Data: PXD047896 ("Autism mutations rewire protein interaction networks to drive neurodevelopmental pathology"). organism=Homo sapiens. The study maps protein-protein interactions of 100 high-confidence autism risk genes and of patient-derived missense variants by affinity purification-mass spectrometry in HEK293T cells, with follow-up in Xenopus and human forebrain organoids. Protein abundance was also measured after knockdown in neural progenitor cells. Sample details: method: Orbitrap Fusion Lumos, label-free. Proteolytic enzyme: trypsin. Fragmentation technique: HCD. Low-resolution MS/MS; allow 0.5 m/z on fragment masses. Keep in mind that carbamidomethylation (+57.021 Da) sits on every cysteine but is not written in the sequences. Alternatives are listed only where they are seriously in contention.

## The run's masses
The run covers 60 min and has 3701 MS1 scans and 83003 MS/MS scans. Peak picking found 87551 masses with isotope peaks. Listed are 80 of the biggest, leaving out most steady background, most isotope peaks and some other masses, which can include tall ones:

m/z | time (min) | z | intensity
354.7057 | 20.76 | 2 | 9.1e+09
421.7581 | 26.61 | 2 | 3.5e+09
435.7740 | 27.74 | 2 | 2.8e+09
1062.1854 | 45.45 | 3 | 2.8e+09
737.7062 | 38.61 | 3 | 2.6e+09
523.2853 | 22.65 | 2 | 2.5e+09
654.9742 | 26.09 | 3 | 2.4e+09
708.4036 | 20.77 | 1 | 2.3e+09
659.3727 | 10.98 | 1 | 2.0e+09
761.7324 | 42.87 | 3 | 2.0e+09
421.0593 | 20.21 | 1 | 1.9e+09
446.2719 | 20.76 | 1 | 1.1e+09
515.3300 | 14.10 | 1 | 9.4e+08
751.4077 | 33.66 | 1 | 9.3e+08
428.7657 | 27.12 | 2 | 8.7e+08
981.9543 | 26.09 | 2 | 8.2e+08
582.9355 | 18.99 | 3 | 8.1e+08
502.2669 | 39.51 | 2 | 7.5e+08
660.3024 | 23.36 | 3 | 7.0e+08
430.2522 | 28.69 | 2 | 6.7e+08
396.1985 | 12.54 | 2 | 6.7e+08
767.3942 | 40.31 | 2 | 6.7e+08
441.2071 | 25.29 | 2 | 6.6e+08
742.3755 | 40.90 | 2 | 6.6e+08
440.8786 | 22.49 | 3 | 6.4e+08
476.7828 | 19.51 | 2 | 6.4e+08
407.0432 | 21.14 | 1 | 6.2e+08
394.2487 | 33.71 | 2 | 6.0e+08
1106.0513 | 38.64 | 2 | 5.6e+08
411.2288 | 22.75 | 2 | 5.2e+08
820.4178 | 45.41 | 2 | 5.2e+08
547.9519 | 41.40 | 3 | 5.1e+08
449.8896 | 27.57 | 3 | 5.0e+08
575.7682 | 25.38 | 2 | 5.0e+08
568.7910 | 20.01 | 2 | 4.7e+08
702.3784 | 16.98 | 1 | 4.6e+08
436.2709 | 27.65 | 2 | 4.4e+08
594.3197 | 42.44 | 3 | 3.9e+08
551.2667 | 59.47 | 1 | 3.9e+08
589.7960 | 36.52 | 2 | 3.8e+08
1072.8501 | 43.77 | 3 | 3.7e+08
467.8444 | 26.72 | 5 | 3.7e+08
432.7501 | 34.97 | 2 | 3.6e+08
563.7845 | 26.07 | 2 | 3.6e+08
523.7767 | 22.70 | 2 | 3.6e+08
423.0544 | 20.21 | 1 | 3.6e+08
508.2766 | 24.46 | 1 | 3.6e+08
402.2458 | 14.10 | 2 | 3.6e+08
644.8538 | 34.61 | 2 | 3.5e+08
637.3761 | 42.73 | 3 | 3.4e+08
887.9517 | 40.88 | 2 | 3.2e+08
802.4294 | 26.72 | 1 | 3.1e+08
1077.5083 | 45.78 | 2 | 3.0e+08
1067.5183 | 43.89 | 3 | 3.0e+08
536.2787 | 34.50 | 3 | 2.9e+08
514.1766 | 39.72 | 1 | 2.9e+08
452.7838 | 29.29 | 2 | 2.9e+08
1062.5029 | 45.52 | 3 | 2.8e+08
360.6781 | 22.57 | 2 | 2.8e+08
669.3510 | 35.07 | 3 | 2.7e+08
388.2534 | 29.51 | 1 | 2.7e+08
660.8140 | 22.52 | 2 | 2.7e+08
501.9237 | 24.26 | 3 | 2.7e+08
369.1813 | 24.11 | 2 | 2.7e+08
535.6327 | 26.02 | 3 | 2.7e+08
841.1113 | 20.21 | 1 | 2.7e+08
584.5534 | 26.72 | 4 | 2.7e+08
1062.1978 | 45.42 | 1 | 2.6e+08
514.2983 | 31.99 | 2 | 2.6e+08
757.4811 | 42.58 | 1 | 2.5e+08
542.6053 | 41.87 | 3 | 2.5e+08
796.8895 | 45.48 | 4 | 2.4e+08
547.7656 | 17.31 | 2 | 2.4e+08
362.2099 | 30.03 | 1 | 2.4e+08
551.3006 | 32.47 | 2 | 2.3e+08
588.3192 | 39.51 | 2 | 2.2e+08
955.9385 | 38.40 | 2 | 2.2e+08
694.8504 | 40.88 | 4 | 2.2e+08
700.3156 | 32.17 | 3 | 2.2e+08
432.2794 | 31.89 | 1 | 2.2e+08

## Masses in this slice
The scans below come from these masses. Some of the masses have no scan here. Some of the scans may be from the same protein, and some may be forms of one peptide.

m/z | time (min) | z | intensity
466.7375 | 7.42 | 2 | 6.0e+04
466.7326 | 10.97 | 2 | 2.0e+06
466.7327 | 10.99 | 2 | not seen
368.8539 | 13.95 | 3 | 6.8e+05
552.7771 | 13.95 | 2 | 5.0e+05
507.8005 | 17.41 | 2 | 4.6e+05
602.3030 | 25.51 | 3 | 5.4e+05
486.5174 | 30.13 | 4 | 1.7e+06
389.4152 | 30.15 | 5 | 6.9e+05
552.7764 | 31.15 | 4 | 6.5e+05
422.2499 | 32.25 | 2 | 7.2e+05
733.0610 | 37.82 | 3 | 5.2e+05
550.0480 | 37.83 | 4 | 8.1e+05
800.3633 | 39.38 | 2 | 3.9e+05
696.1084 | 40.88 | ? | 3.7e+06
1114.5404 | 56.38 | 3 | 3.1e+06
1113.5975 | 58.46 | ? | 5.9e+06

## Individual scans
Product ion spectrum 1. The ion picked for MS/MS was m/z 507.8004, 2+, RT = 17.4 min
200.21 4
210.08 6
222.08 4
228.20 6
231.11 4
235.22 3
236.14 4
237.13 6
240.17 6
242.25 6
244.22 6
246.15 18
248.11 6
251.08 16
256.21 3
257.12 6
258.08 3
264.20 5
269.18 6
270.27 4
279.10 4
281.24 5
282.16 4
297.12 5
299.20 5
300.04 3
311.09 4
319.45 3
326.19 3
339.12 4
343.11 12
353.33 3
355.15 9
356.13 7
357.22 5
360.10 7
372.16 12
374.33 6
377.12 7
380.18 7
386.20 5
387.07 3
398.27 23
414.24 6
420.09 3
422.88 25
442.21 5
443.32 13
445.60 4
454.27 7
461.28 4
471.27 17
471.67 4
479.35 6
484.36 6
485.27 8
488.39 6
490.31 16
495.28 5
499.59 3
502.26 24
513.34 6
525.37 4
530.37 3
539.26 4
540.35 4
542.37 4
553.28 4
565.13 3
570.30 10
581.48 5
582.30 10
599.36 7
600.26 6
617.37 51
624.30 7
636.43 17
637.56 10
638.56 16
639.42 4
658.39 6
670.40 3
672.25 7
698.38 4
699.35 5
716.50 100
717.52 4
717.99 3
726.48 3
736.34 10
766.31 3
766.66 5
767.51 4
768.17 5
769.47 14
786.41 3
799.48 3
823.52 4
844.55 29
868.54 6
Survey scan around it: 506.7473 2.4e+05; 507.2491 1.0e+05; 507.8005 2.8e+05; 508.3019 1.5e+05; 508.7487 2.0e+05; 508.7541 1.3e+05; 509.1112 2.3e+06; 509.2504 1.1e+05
Call: GLKVDQQVK (prob. 99%)
From: Eukaryotic translation initiation factor 4E transporter (EIF4ENIF1, Q9NRA8)
Annotated peaks:
y2	246.15
y3	374.33
y4	502.26
y5	617.37
y6	716.50
y7	844.55
y7^2	422.88
b3	299.20
b4	398.27
b5	513.34
b7	769.47
b8	868.54
y2-H2O	228.20
y4-NH3	485.27
y5-H2O	599.36
y6-H2O	698.38
b3-H2O	281.24
y6+i	717.52

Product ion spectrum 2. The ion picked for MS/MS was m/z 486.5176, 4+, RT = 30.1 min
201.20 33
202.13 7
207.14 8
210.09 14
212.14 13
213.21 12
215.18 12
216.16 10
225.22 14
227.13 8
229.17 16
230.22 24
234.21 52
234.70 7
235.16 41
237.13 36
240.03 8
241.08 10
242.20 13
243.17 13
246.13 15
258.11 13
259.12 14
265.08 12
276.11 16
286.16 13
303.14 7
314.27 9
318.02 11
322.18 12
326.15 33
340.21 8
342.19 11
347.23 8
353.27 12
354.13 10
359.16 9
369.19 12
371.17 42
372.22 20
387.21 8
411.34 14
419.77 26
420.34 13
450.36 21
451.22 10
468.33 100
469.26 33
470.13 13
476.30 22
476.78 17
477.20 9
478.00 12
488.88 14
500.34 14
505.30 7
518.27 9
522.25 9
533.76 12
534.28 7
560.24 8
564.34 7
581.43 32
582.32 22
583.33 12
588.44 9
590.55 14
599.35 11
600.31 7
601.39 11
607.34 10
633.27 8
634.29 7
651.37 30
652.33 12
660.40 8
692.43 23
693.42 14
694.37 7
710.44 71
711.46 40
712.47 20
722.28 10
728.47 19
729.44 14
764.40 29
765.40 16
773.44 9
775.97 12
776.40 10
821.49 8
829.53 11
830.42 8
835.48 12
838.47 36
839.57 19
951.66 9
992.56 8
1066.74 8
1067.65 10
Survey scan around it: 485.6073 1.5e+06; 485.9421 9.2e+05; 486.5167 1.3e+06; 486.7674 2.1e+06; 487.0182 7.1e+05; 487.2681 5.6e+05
Call: YTKEELLDIKELPHSK (prob. 99%)
From: Eukaryotic translation initiation factor 4E transporter (EIF4ENIF1, Q9NRA8)
Annotated peaks:
y2	234.21
y3	371.17
y4	468.33
y4^2	234.70
y5	581.43
y6	710.44
y7	838.47
y8	951.66
y8^2	476.30
y9	1066.74
y9^2	533.76
y10^2	590.55
y13^2	775.97
b2	265.08
b4	522.25
b5	651.37
b5^2	326.15
b6	764.40
b8	992.56
y3-H2O	353.27
y5-NH3	564.34
y6-H2O	692.43
y7-NH3	821.49
b4-NH3	505.30
a2	237.13
y4+i	469.26
b5+i	652.33
b6+i	765.40
y7+i	839.57

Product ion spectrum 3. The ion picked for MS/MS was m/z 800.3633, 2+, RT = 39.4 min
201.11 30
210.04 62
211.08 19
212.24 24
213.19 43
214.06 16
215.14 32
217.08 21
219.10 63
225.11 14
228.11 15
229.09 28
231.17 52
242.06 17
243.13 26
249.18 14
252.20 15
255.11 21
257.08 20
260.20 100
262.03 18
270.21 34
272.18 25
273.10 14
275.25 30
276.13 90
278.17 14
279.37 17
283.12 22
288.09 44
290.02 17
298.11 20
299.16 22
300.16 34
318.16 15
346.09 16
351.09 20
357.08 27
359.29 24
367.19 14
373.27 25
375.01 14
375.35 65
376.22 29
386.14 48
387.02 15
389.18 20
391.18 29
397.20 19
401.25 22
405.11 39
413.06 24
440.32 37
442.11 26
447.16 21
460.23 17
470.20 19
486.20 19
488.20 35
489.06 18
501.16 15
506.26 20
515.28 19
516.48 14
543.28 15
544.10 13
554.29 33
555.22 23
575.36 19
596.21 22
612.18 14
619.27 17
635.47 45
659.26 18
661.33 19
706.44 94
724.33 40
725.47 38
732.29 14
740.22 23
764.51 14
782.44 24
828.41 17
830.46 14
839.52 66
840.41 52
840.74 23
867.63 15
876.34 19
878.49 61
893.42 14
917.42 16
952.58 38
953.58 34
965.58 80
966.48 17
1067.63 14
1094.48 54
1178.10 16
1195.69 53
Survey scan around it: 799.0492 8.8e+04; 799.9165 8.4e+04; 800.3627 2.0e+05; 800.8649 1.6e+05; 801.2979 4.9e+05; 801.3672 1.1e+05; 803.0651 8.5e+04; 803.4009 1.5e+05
Call: SMGETESGDAFLDLK (prob. 99%)
From: Eukaryotic translation initiation factor 4E transporter (EIF4ENIF1, Q9NRA8)
Annotated peaks:
y2	260.20
y3	375.35
y5	635.47
y6	706.44
y8	878.49
y9	965.58
y10	1094.48
y11	1195.69
b2	219.10
b3	276.13
b4	405.11
b5	506.26
b2-H2O	201.11
b9-H2O	876.34
y4 or b5-H2O	488.20
y9+i	966.48

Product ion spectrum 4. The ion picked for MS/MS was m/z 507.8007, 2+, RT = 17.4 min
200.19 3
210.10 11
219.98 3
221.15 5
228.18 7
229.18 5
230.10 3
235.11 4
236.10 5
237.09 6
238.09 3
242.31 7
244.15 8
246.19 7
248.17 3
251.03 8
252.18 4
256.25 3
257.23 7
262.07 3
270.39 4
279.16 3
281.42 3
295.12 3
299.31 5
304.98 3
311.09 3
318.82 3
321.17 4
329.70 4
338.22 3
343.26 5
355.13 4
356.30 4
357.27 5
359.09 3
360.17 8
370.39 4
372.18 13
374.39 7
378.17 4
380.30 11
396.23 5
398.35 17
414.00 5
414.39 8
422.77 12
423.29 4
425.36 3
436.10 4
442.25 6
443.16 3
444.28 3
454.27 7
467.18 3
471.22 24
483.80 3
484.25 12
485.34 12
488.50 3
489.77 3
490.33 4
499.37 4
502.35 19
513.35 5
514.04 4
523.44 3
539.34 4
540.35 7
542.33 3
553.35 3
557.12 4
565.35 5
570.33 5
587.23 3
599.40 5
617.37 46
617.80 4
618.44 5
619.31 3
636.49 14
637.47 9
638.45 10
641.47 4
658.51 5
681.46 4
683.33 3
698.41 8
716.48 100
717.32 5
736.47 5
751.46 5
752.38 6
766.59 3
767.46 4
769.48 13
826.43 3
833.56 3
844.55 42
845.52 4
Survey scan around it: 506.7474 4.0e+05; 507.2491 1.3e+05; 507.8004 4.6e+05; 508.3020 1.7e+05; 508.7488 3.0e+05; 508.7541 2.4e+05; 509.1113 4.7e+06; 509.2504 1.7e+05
Same precursor as scan 1 and at about the same time. Shared peaks include scan 1's b7, y2, y3, y4, y5, y6, y7 and y7^2.
Call: GLKVDQQVK (prob. 99%)
From: Eukaryotic translation initiation factor 4E transporter (EIF4ENIF1, Q9NRA8)
Annotated peaks:
y2	246.19
y3	374.39
y4	502.35
y5	617.37
y6	716.48
y7	844.55
y7^2	422.77
b3	299.31
b4	398.35
b5	513.35
b6	641.47
b7	769.48
y2-H2O	228.18
y3-H2O	356.30
y3-NH3	357.27
y5-H2O	599.40
y6-H2O	698.41
b4-H2O	380.30
b7-H2O	751.46
y4-NH3 or a5	485.34
y6+i	717.32
y7+i	845.52

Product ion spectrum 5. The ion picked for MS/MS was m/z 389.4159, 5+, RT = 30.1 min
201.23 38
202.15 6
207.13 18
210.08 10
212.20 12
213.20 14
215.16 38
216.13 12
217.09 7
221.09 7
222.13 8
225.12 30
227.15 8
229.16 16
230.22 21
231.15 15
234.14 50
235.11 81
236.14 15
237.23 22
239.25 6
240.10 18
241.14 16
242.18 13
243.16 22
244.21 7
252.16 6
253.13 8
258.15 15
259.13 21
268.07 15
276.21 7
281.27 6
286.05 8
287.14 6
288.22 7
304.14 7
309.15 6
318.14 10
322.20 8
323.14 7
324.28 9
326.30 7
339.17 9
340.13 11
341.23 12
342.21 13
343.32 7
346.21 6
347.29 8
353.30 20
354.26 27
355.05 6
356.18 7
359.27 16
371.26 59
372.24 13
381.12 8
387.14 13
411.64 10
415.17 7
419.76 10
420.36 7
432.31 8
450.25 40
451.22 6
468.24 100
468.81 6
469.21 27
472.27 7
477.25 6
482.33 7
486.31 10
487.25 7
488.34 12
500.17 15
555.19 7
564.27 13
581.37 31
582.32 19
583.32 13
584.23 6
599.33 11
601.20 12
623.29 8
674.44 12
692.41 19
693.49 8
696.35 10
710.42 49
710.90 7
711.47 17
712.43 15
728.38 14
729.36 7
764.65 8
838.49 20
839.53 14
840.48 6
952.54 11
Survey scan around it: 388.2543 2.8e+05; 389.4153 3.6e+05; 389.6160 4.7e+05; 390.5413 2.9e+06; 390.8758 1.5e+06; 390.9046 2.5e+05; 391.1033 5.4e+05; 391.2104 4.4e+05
The same neutral mass as scan 2, in a different charge state and at about the same time. Recurring here: scan 2's y2, y3, y4, y4^2, y5, y6 and y7.
Call: YTKEELLDIKELPHSK (prob. 99%)
From: Eukaryotic translation initiation factor 4E transporter (EIF4ENIF1, Q9NRA8)
Annotated peaks:
y2	234.14
y3	371.26
y4	468.24
y4^2	235.11
y5	581.37
y6	710.42
y7	838.49
y7^2	419.76
y4-H2O	450.25
y6-H2O	692.41
a2	237.23
y3+i	372.24
y6-H2O+i	693.49

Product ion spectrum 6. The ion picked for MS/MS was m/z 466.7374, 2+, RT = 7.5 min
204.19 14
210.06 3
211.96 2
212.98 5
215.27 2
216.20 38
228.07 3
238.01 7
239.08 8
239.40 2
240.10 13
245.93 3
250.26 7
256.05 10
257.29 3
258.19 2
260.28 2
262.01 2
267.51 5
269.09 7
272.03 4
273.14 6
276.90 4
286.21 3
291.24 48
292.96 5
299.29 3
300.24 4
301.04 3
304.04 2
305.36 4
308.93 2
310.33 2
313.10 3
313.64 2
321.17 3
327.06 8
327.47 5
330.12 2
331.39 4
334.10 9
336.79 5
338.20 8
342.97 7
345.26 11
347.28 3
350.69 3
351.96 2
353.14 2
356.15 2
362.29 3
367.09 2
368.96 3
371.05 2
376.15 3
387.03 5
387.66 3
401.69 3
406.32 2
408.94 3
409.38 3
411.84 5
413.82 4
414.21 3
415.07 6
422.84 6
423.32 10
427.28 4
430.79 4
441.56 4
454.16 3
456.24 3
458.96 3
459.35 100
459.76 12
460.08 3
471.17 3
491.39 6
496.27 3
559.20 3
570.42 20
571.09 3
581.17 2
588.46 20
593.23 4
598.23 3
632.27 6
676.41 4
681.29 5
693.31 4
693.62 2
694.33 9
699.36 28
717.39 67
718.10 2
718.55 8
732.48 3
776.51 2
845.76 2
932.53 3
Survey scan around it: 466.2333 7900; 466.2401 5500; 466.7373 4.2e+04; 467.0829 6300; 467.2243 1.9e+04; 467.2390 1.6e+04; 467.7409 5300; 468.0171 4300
Call: SKEEPASGK (prob. 99%)
From: Eukaryotic translation initiation factor 4E transporter (EIF4ENIF1, Q9NRA8)
Annotated peaks:
y2	204.19
y3	291.24
y4	362.29
y5	459.35
y6	588.46
y7	717.39
y8^2	423.32
b2	216.20
b3	345.26
y6-H2O	570.42
y7-H2O	699.36
b4-H2O	456.24

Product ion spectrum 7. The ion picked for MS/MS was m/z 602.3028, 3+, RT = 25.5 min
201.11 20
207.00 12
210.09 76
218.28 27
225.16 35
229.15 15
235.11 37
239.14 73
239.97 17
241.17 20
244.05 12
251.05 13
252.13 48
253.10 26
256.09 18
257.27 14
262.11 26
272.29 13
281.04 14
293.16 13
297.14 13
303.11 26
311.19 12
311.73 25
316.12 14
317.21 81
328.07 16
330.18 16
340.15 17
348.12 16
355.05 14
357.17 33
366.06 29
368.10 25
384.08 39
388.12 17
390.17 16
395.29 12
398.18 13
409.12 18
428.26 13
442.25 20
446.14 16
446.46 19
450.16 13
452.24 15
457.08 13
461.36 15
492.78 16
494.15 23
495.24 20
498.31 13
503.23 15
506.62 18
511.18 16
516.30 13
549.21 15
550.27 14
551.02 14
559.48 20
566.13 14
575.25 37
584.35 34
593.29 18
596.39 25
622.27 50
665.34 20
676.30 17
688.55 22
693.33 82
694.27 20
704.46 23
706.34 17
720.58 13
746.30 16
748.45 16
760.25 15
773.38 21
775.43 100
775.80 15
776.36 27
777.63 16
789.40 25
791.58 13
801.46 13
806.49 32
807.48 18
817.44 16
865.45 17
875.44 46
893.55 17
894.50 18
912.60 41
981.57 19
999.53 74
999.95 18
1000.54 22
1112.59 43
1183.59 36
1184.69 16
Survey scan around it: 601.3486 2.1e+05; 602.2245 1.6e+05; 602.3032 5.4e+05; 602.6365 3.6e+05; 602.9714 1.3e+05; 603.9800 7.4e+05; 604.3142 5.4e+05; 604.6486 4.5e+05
Call: HNNQQALSHSIEEGLK (prob. 99%)
From: E3 ubiquitin-protein ligase RING2 (RNF2, Q99496)
Annotated peaks:
y3	317.21
y5	575.25
y7	775.43
y8	912.60
y9	999.53
y10	1112.59
y11	1183.59
y13^2	720.58
y14^2	777.63
b2	252.13
b4	494.15
b5	622.27
b5^2	311.73
b6	693.33
b7	806.49
b10^2	559.48
b14^2	773.38
y4-H2O	428.26
b2-NH3	235.11
b3-H2O	348.12
b6-NH3	676.30
b7-NH3	789.40
b8-H2O	875.44
a6	665.34
b6+i	694.27
b7+i	807.48
y11+i	1184.69

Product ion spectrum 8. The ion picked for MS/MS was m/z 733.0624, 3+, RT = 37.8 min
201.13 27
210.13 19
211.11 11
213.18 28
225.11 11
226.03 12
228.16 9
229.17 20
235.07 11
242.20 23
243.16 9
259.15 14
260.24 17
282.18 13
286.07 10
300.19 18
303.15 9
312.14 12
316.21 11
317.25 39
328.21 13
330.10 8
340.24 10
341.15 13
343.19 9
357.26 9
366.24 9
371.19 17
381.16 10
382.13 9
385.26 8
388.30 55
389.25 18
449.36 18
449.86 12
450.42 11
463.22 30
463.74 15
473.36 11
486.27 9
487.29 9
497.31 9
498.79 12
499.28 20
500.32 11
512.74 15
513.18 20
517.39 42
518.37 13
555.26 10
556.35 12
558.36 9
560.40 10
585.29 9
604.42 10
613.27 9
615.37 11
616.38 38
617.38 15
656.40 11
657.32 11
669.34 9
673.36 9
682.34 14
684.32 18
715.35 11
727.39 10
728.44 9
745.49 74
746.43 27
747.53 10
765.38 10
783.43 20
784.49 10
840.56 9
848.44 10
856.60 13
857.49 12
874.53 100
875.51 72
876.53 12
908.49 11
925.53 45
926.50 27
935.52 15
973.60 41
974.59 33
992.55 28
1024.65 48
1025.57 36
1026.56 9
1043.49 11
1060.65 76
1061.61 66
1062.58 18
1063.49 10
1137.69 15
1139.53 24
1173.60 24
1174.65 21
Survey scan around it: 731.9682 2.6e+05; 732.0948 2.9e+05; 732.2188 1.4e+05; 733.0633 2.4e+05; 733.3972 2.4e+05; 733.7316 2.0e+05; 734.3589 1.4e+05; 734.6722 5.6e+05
Call: LKESSHSGVVLSVEEVEAGLK (prob. 99%)
From: Eukaryotic translation initiation factor 4E transporter (EIF4ENIF1, Q9NRA8)
Annotated peaks:
y2	260.24
y3	317.25
y4	388.30
y5	517.39
y6	616.38
y7	745.49
y8	874.53
y9	973.60
y10	1060.65
y11	1173.60
b2	242.20
b6	682.34
b7^2	385.26
b9	925.53
b10	1024.65
b10^2	512.74
b11	1137.69
b9-NH3	908.49
y4+i	389.25
y5+i	518.37
y6+i	617.38
y7+i	746.43
y8+i	875.51
b9+i	926.50
b10+i	1025.57
y11+i	1174.65

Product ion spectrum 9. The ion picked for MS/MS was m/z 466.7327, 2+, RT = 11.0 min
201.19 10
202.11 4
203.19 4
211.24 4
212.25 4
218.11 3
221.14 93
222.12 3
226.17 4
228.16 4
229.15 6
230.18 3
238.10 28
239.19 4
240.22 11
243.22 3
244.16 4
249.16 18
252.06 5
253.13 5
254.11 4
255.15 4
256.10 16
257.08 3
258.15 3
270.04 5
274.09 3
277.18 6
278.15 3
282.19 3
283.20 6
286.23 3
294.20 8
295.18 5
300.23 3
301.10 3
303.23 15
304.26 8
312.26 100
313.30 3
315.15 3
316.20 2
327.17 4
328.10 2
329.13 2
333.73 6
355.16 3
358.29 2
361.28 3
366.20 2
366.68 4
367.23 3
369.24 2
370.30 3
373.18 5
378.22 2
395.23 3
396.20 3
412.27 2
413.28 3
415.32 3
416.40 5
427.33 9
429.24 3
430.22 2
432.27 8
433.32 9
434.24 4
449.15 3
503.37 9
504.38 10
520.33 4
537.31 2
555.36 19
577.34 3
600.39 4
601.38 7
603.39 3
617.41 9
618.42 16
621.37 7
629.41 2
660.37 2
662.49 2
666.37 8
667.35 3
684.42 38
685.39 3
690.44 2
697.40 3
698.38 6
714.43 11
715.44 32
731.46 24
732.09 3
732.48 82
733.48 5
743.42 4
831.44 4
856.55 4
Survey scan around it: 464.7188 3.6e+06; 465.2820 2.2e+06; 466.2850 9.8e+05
Call: TFEKDHR (prob. 90%)
From: Eukaryotic translation initiation factor 4E transporter (EIF4ENIF1, Q9NRA8)
Annotated peaks:
y2	312.26
y3	427.33
y4	555.36
y5	684.42
y6	831.44
b2	249.16
b3	378.22
b5	621.37
y2-H2O	294.20
y4-H2O	537.31
y5-H2O	666.37
b5-H2O	603.39
a2	221.14
y5+i	685.39

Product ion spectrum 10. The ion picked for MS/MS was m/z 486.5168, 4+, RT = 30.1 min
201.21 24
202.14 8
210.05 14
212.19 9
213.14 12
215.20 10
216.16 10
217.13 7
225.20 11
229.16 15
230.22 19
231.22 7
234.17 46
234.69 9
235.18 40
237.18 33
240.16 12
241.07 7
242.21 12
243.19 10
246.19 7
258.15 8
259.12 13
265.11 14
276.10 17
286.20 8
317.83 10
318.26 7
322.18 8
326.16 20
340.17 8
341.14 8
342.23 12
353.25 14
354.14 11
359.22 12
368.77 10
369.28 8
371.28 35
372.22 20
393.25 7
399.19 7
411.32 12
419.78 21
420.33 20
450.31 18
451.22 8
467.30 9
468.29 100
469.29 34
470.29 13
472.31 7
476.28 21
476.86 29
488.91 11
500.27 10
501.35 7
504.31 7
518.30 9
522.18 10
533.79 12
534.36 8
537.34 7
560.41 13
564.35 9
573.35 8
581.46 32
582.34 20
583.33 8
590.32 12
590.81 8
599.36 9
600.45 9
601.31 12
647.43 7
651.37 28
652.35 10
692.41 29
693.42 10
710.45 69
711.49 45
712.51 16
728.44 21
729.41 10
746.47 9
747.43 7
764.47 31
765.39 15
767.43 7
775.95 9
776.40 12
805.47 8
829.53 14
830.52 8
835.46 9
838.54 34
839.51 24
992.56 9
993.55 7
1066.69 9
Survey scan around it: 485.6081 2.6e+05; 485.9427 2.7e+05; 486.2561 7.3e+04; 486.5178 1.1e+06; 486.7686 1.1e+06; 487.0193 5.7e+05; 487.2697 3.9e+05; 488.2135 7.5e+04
Same precursor as scan 2 and at about the same time. Recurring here: scan 2's y5, y6, y7, y8^2, y9, y9^2, y10^2 and y13^2.
Call: YTKEELLDIKELPHSK (prob. 99%)
From: Eukaryotic translation initiation factor 4E transporter (EIF4ENIF1, Q9NRA8)
Annotated peaks:
y2	234.17
y3	371.28
y4	468.29
y5	581.46
y6	710.45
y7	838.54
y8^2	476.28
y9	1066.69
y9^2	533.79
y10^2	590.32
y13^2	775.95
b2	265.11
b3	393.25
b5	651.37
b6	764.47
b8	992.56
y2-H2O	216.16
y3-H2O	353.25
y4-H2O	450.31
y5-NH3	564.35
y6-H2O	692.41
b4-H2O	504.31
b6-H2O	746.47
a2	237.18
y4-H2O+i	451.22
y4+i	469.29
b5+i	652.35
b6+i	765.39
b8+i	993.55

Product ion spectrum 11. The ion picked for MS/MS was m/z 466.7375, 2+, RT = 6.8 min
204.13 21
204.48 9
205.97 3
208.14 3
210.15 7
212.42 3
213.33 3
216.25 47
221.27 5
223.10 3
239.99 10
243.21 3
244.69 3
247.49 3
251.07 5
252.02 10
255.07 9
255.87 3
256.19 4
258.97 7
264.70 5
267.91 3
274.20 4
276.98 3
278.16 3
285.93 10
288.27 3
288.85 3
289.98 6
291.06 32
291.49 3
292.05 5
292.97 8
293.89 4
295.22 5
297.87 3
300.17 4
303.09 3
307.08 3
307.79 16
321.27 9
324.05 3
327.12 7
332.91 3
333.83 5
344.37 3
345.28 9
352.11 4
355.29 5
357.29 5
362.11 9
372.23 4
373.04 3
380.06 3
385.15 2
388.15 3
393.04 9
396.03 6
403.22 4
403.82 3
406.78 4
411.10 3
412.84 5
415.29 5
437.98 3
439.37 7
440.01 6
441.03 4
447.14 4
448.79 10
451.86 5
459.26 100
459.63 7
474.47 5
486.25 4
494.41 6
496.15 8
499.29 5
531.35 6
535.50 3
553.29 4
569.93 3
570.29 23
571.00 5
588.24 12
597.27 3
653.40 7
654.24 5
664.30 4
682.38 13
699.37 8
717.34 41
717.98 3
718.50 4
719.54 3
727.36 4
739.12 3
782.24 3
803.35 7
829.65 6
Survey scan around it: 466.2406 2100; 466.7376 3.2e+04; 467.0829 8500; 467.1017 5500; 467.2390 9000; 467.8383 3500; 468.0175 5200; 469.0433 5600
The same precursor as scan 6. Recurring here: scan 6's b2, b3, y2, y3, y4, y5, y6 and y7.
Call: SKEEPASGK (prob. 99%)
From: Eukaryotic translation initiation factor 4E transporter (EIF4ENIF1, Q9NRA8)
Annotated peaks:
y2	204.13
y3	291.06
y4	362.11
y5	459.26
y6	588.24
y7	717.34
b2	216.25
b3	345.28
y6-H2O	570.29
b5-H2O	553.29

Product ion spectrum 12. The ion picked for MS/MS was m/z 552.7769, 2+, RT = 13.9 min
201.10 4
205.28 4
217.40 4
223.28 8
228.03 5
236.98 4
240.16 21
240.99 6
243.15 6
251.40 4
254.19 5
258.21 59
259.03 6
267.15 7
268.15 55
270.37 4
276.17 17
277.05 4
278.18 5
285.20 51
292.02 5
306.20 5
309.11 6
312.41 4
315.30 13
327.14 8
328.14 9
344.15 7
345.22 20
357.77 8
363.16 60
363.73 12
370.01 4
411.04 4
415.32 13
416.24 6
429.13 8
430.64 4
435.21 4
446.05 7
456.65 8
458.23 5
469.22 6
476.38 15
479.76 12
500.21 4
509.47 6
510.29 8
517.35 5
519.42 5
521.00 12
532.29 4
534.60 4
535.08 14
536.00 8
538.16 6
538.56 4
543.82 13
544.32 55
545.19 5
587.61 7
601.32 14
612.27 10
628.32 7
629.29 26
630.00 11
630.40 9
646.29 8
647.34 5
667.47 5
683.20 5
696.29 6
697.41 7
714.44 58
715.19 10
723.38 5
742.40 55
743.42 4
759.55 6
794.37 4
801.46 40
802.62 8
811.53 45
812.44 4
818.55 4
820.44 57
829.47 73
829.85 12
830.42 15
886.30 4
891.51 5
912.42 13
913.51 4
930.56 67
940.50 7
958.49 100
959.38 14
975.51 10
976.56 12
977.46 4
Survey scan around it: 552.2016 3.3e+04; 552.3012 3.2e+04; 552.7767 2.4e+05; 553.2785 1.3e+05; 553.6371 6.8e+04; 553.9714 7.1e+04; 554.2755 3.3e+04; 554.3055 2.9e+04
Call: QRPSCLSEK (prob. 99%)
From: Eukaryotic translation initiation factor 4E transporter (EIF4ENIF1, Q9NRA8)
Annotated peaks:
y2	276.17
y3	363.16
y4	476.38
y6	723.38
y7	820.44
y8	976.56
b2	285.20
b4	469.22
b5	629.29
b5^2	315.30
b6	742.40
b7	829.47
b7^2	415.32
b8	958.49
y2-H2O	258.21
y3-H2O	345.22
b2-H2O	267.15
b2-NH3	268.15
b5-NH3	612.27
b8-H2O	940.50
a5	601.32
b8^2 or y8-H2O^2	479.76
precursor-H2O^2	543.82
b6+i	743.42
b8+i	959.38
y8+i	977.46

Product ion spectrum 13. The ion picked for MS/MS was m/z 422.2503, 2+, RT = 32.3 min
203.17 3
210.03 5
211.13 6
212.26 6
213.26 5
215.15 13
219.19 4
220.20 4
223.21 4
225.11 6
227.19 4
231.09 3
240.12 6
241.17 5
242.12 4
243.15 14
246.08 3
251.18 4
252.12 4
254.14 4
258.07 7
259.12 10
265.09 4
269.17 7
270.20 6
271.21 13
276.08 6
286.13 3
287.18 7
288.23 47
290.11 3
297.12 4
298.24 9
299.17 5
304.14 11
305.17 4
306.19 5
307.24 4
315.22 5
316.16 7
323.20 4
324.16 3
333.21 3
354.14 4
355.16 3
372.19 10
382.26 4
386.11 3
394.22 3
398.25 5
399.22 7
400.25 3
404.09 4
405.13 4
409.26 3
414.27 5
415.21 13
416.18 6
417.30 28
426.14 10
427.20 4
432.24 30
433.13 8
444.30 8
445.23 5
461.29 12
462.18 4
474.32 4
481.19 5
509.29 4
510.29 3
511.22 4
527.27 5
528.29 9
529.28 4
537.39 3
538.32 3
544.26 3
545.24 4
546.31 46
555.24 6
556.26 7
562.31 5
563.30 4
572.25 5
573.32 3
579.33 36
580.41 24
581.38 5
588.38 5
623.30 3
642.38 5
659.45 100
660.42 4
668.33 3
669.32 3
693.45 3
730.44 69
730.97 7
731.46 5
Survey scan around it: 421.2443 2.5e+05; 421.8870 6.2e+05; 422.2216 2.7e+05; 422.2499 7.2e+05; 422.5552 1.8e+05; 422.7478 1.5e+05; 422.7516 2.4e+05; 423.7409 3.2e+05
Call: LALEELR (prob. 95%)
From: E3 ubiquitin-protein ligase RING2 (RNF2, Q99496) (or a close relative)
Annotated peaks:
y2	288.23
y3	417.30
y4	546.31
y5	659.45
y6	730.44
b3	298.24
b5	556.26
b6	669.32
y2-NH3	271.21
b4-H2O	409.26
b5-H2O	538.32
y4-H2O or a5	528.29
y5+i	660.42

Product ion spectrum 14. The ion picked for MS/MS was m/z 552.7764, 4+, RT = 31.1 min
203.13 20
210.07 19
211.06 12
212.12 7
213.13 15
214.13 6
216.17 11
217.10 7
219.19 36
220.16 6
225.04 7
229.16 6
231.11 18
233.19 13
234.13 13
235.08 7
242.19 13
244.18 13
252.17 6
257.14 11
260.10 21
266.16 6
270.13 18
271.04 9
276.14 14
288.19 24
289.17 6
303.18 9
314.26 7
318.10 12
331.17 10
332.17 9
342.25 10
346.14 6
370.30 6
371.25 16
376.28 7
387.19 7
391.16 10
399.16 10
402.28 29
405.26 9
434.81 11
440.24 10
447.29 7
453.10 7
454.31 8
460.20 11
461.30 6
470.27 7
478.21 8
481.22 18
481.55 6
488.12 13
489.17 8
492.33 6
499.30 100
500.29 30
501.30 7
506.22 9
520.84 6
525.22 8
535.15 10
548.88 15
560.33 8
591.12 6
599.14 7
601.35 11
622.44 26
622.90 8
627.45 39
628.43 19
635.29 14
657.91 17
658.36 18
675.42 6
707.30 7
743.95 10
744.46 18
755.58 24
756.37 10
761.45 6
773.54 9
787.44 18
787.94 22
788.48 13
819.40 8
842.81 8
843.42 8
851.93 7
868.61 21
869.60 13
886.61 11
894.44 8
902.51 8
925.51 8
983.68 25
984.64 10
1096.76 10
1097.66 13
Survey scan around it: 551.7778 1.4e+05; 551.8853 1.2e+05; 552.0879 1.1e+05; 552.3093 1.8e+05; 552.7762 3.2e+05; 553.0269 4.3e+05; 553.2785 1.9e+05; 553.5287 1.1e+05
Relative to scan 3, this peptide measures about 608.36 Da heavier. The peaks in common include that scan's b2, b3, b4 and b5. Moved by the same mass: that scan's y2 to 868.61 (y8 here), y3 to 983.68 (y9 here).
Call: SMGETESGDAFLDLKKPPASK (prob. 99%)
From: Eukaryotic translation initiation factor 4E transporter (EIF4ENIF1, Q9NRA8)
Annotated peaks:
y2	234.13
y4	402.28
y5	499.30
y6	627.45
y6^2	314.26
y7	755.58
y8	868.61
y9	983.68
y9^2	492.33
y10	1096.76
y10^2	548.88
y11^2	622.44
y12^2	657.91
y14^2	743.95
y15^2	787.44
y16^2	851.93
y17^2	902.51
b2	219.19
b3	276.14
b4	405.26
b5	506.22
b6	635.29
b9	894.44
y2-H2O	216.17
y3-NH3	288.19
b4-H2O	387.19
a5	478.21
y5+i	500.29
y6+i	628.43
y8+i	869.60
y9+i	984.64

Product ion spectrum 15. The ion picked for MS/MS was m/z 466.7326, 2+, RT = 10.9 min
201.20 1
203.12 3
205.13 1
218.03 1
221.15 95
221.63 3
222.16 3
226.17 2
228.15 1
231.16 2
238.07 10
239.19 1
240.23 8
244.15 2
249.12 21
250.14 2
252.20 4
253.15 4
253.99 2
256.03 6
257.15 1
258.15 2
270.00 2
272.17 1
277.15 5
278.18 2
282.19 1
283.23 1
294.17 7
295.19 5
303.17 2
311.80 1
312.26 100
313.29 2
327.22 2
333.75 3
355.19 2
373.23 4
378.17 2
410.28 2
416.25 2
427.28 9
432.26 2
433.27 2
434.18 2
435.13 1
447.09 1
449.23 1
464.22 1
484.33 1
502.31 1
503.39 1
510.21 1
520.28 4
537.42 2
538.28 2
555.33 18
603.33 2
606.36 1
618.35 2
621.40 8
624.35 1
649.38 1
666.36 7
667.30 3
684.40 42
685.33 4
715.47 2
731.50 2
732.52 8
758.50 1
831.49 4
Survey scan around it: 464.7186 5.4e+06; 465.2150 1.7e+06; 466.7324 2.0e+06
Same precursor as scan 9 and at about the same time. Shared peaks include that scan's b2, b5, y2, y3, y4, y5 and y6.
Call: TFEKDHR (prob. 99%)
From: Eukaryotic translation initiation factor 4E transporter (EIF4ENIF1, Q9NRA8)
Annotated peaks:
y2	312.26
y3	427.28
y4	555.33
y5	684.40
y6	831.49
y6^2	416.25
b2	249.12
b5	621.40
y5-H2O	666.36
b2-H2O	231.16
b5-H2O	603.33
a2	221.15
y5+i	685.33

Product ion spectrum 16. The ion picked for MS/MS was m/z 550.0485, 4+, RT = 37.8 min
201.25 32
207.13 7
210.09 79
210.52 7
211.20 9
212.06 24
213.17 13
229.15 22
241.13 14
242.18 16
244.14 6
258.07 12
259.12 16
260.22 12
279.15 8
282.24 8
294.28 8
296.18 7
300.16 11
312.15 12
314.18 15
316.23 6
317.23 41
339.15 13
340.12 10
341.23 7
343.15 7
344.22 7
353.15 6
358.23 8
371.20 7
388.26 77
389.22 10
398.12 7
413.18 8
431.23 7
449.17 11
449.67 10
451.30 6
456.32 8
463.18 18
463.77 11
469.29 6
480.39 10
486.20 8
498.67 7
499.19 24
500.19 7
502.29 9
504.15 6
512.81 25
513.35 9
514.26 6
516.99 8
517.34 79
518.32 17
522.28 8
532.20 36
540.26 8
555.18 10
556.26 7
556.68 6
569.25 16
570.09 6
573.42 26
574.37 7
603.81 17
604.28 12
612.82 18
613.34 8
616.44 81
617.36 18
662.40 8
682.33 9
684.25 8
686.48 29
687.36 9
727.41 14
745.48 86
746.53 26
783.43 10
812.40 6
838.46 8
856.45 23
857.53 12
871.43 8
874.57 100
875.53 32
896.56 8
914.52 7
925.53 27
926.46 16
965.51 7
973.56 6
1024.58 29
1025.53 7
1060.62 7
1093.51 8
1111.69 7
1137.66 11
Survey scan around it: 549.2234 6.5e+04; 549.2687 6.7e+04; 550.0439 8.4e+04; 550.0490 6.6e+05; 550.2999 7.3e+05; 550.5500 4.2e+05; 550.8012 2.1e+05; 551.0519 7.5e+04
The same neutral mass as scan 8, at another charge and at about the same time. The peaks in common include scan 8's y3, y4, y5, y6, y7, y8, y9 and y10.
Call: LKESSHSGVVLSVEEVEAGLK (prob. 99%)
From: Eukaryotic translation initiation factor 4E transporter (EIF4ENIF1, Q9NRA8)
Annotated peaks:
y2	260.22
y3	317.23
y4	388.26
y5	517.34
y6	616.44
y7	745.48
y8	874.57
y9	973.56
y10	1060.62
y13^2	686.48
b6	682.33
b9	925.53
b10	1024.58
b10^2	512.81
b11	1137.66
b12^2	612.82
b13^2	662.40
y8-H2O	856.45
b17-H2O^2	896.56
b2 or y2-H2O	242.18
y4+i	389.22
y5+i	518.32
y6+i	617.36
y7+i	746.53
y8-H2O+i	857.53
y8+i	875.53
b9+i	926.46
b10+i	1025.53

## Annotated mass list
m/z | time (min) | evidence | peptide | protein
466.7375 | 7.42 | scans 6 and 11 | SKEEPASGK | EIF4ENIF1
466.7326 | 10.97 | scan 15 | TFEKDHR | EIF4ENIF1
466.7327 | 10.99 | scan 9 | TFEKDHR | EIF4ENIF1
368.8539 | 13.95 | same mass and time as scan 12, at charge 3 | QRPSCLSEK | EIF4ENIF1
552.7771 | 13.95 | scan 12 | QRPSCLSEK | EIF4ENIF1
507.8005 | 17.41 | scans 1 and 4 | GLKVDQQVK | EIF4ENIF1
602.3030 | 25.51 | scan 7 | HNNQQALSHSIEEGLK | RNF2
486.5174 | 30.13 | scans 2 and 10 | YTKEELLDIKELPHSK | EIF4ENIF1
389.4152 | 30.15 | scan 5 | YTKEELLDIKELPHSK | EIF4ENIF1
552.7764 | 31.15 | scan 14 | SMGETESGDAFLDLKKPPASK | EIF4ENIF1
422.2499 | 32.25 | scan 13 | LALEELR | RNF2 (or a close relative)
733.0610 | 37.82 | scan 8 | LKESSHSGVVLSVEEVEAGLK | EIF4ENIF1
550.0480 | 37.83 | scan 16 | LKESSHSGVVLSVEEVEAGLK | EIF4ENIF1
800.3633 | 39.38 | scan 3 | SMGETESGDAFLDLK | EIF4ENIF1
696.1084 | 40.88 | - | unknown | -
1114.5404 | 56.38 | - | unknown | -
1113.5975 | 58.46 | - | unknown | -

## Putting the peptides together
- Scans 1, 2, 3, 4, 5, 6, 8, 9, 10, 11, 12, 14, 15 and 16: 8 peptides of Eukaryotic translation initiation factor 4E transporter (EIF4ENIF1, Q9NRA8). These scans cover residues 5-25, 30-54, 165-171, 423-452 and 712-720 of its 985 residues.
- Scans 7 and 13: 2 peptides of E3 ubiquitin-protein ligase RING2 (RNF2, Q99496). These scans cover residues 134-149 and 267-273 of its 336 residues. 1 of the peptides could also come from a close relative.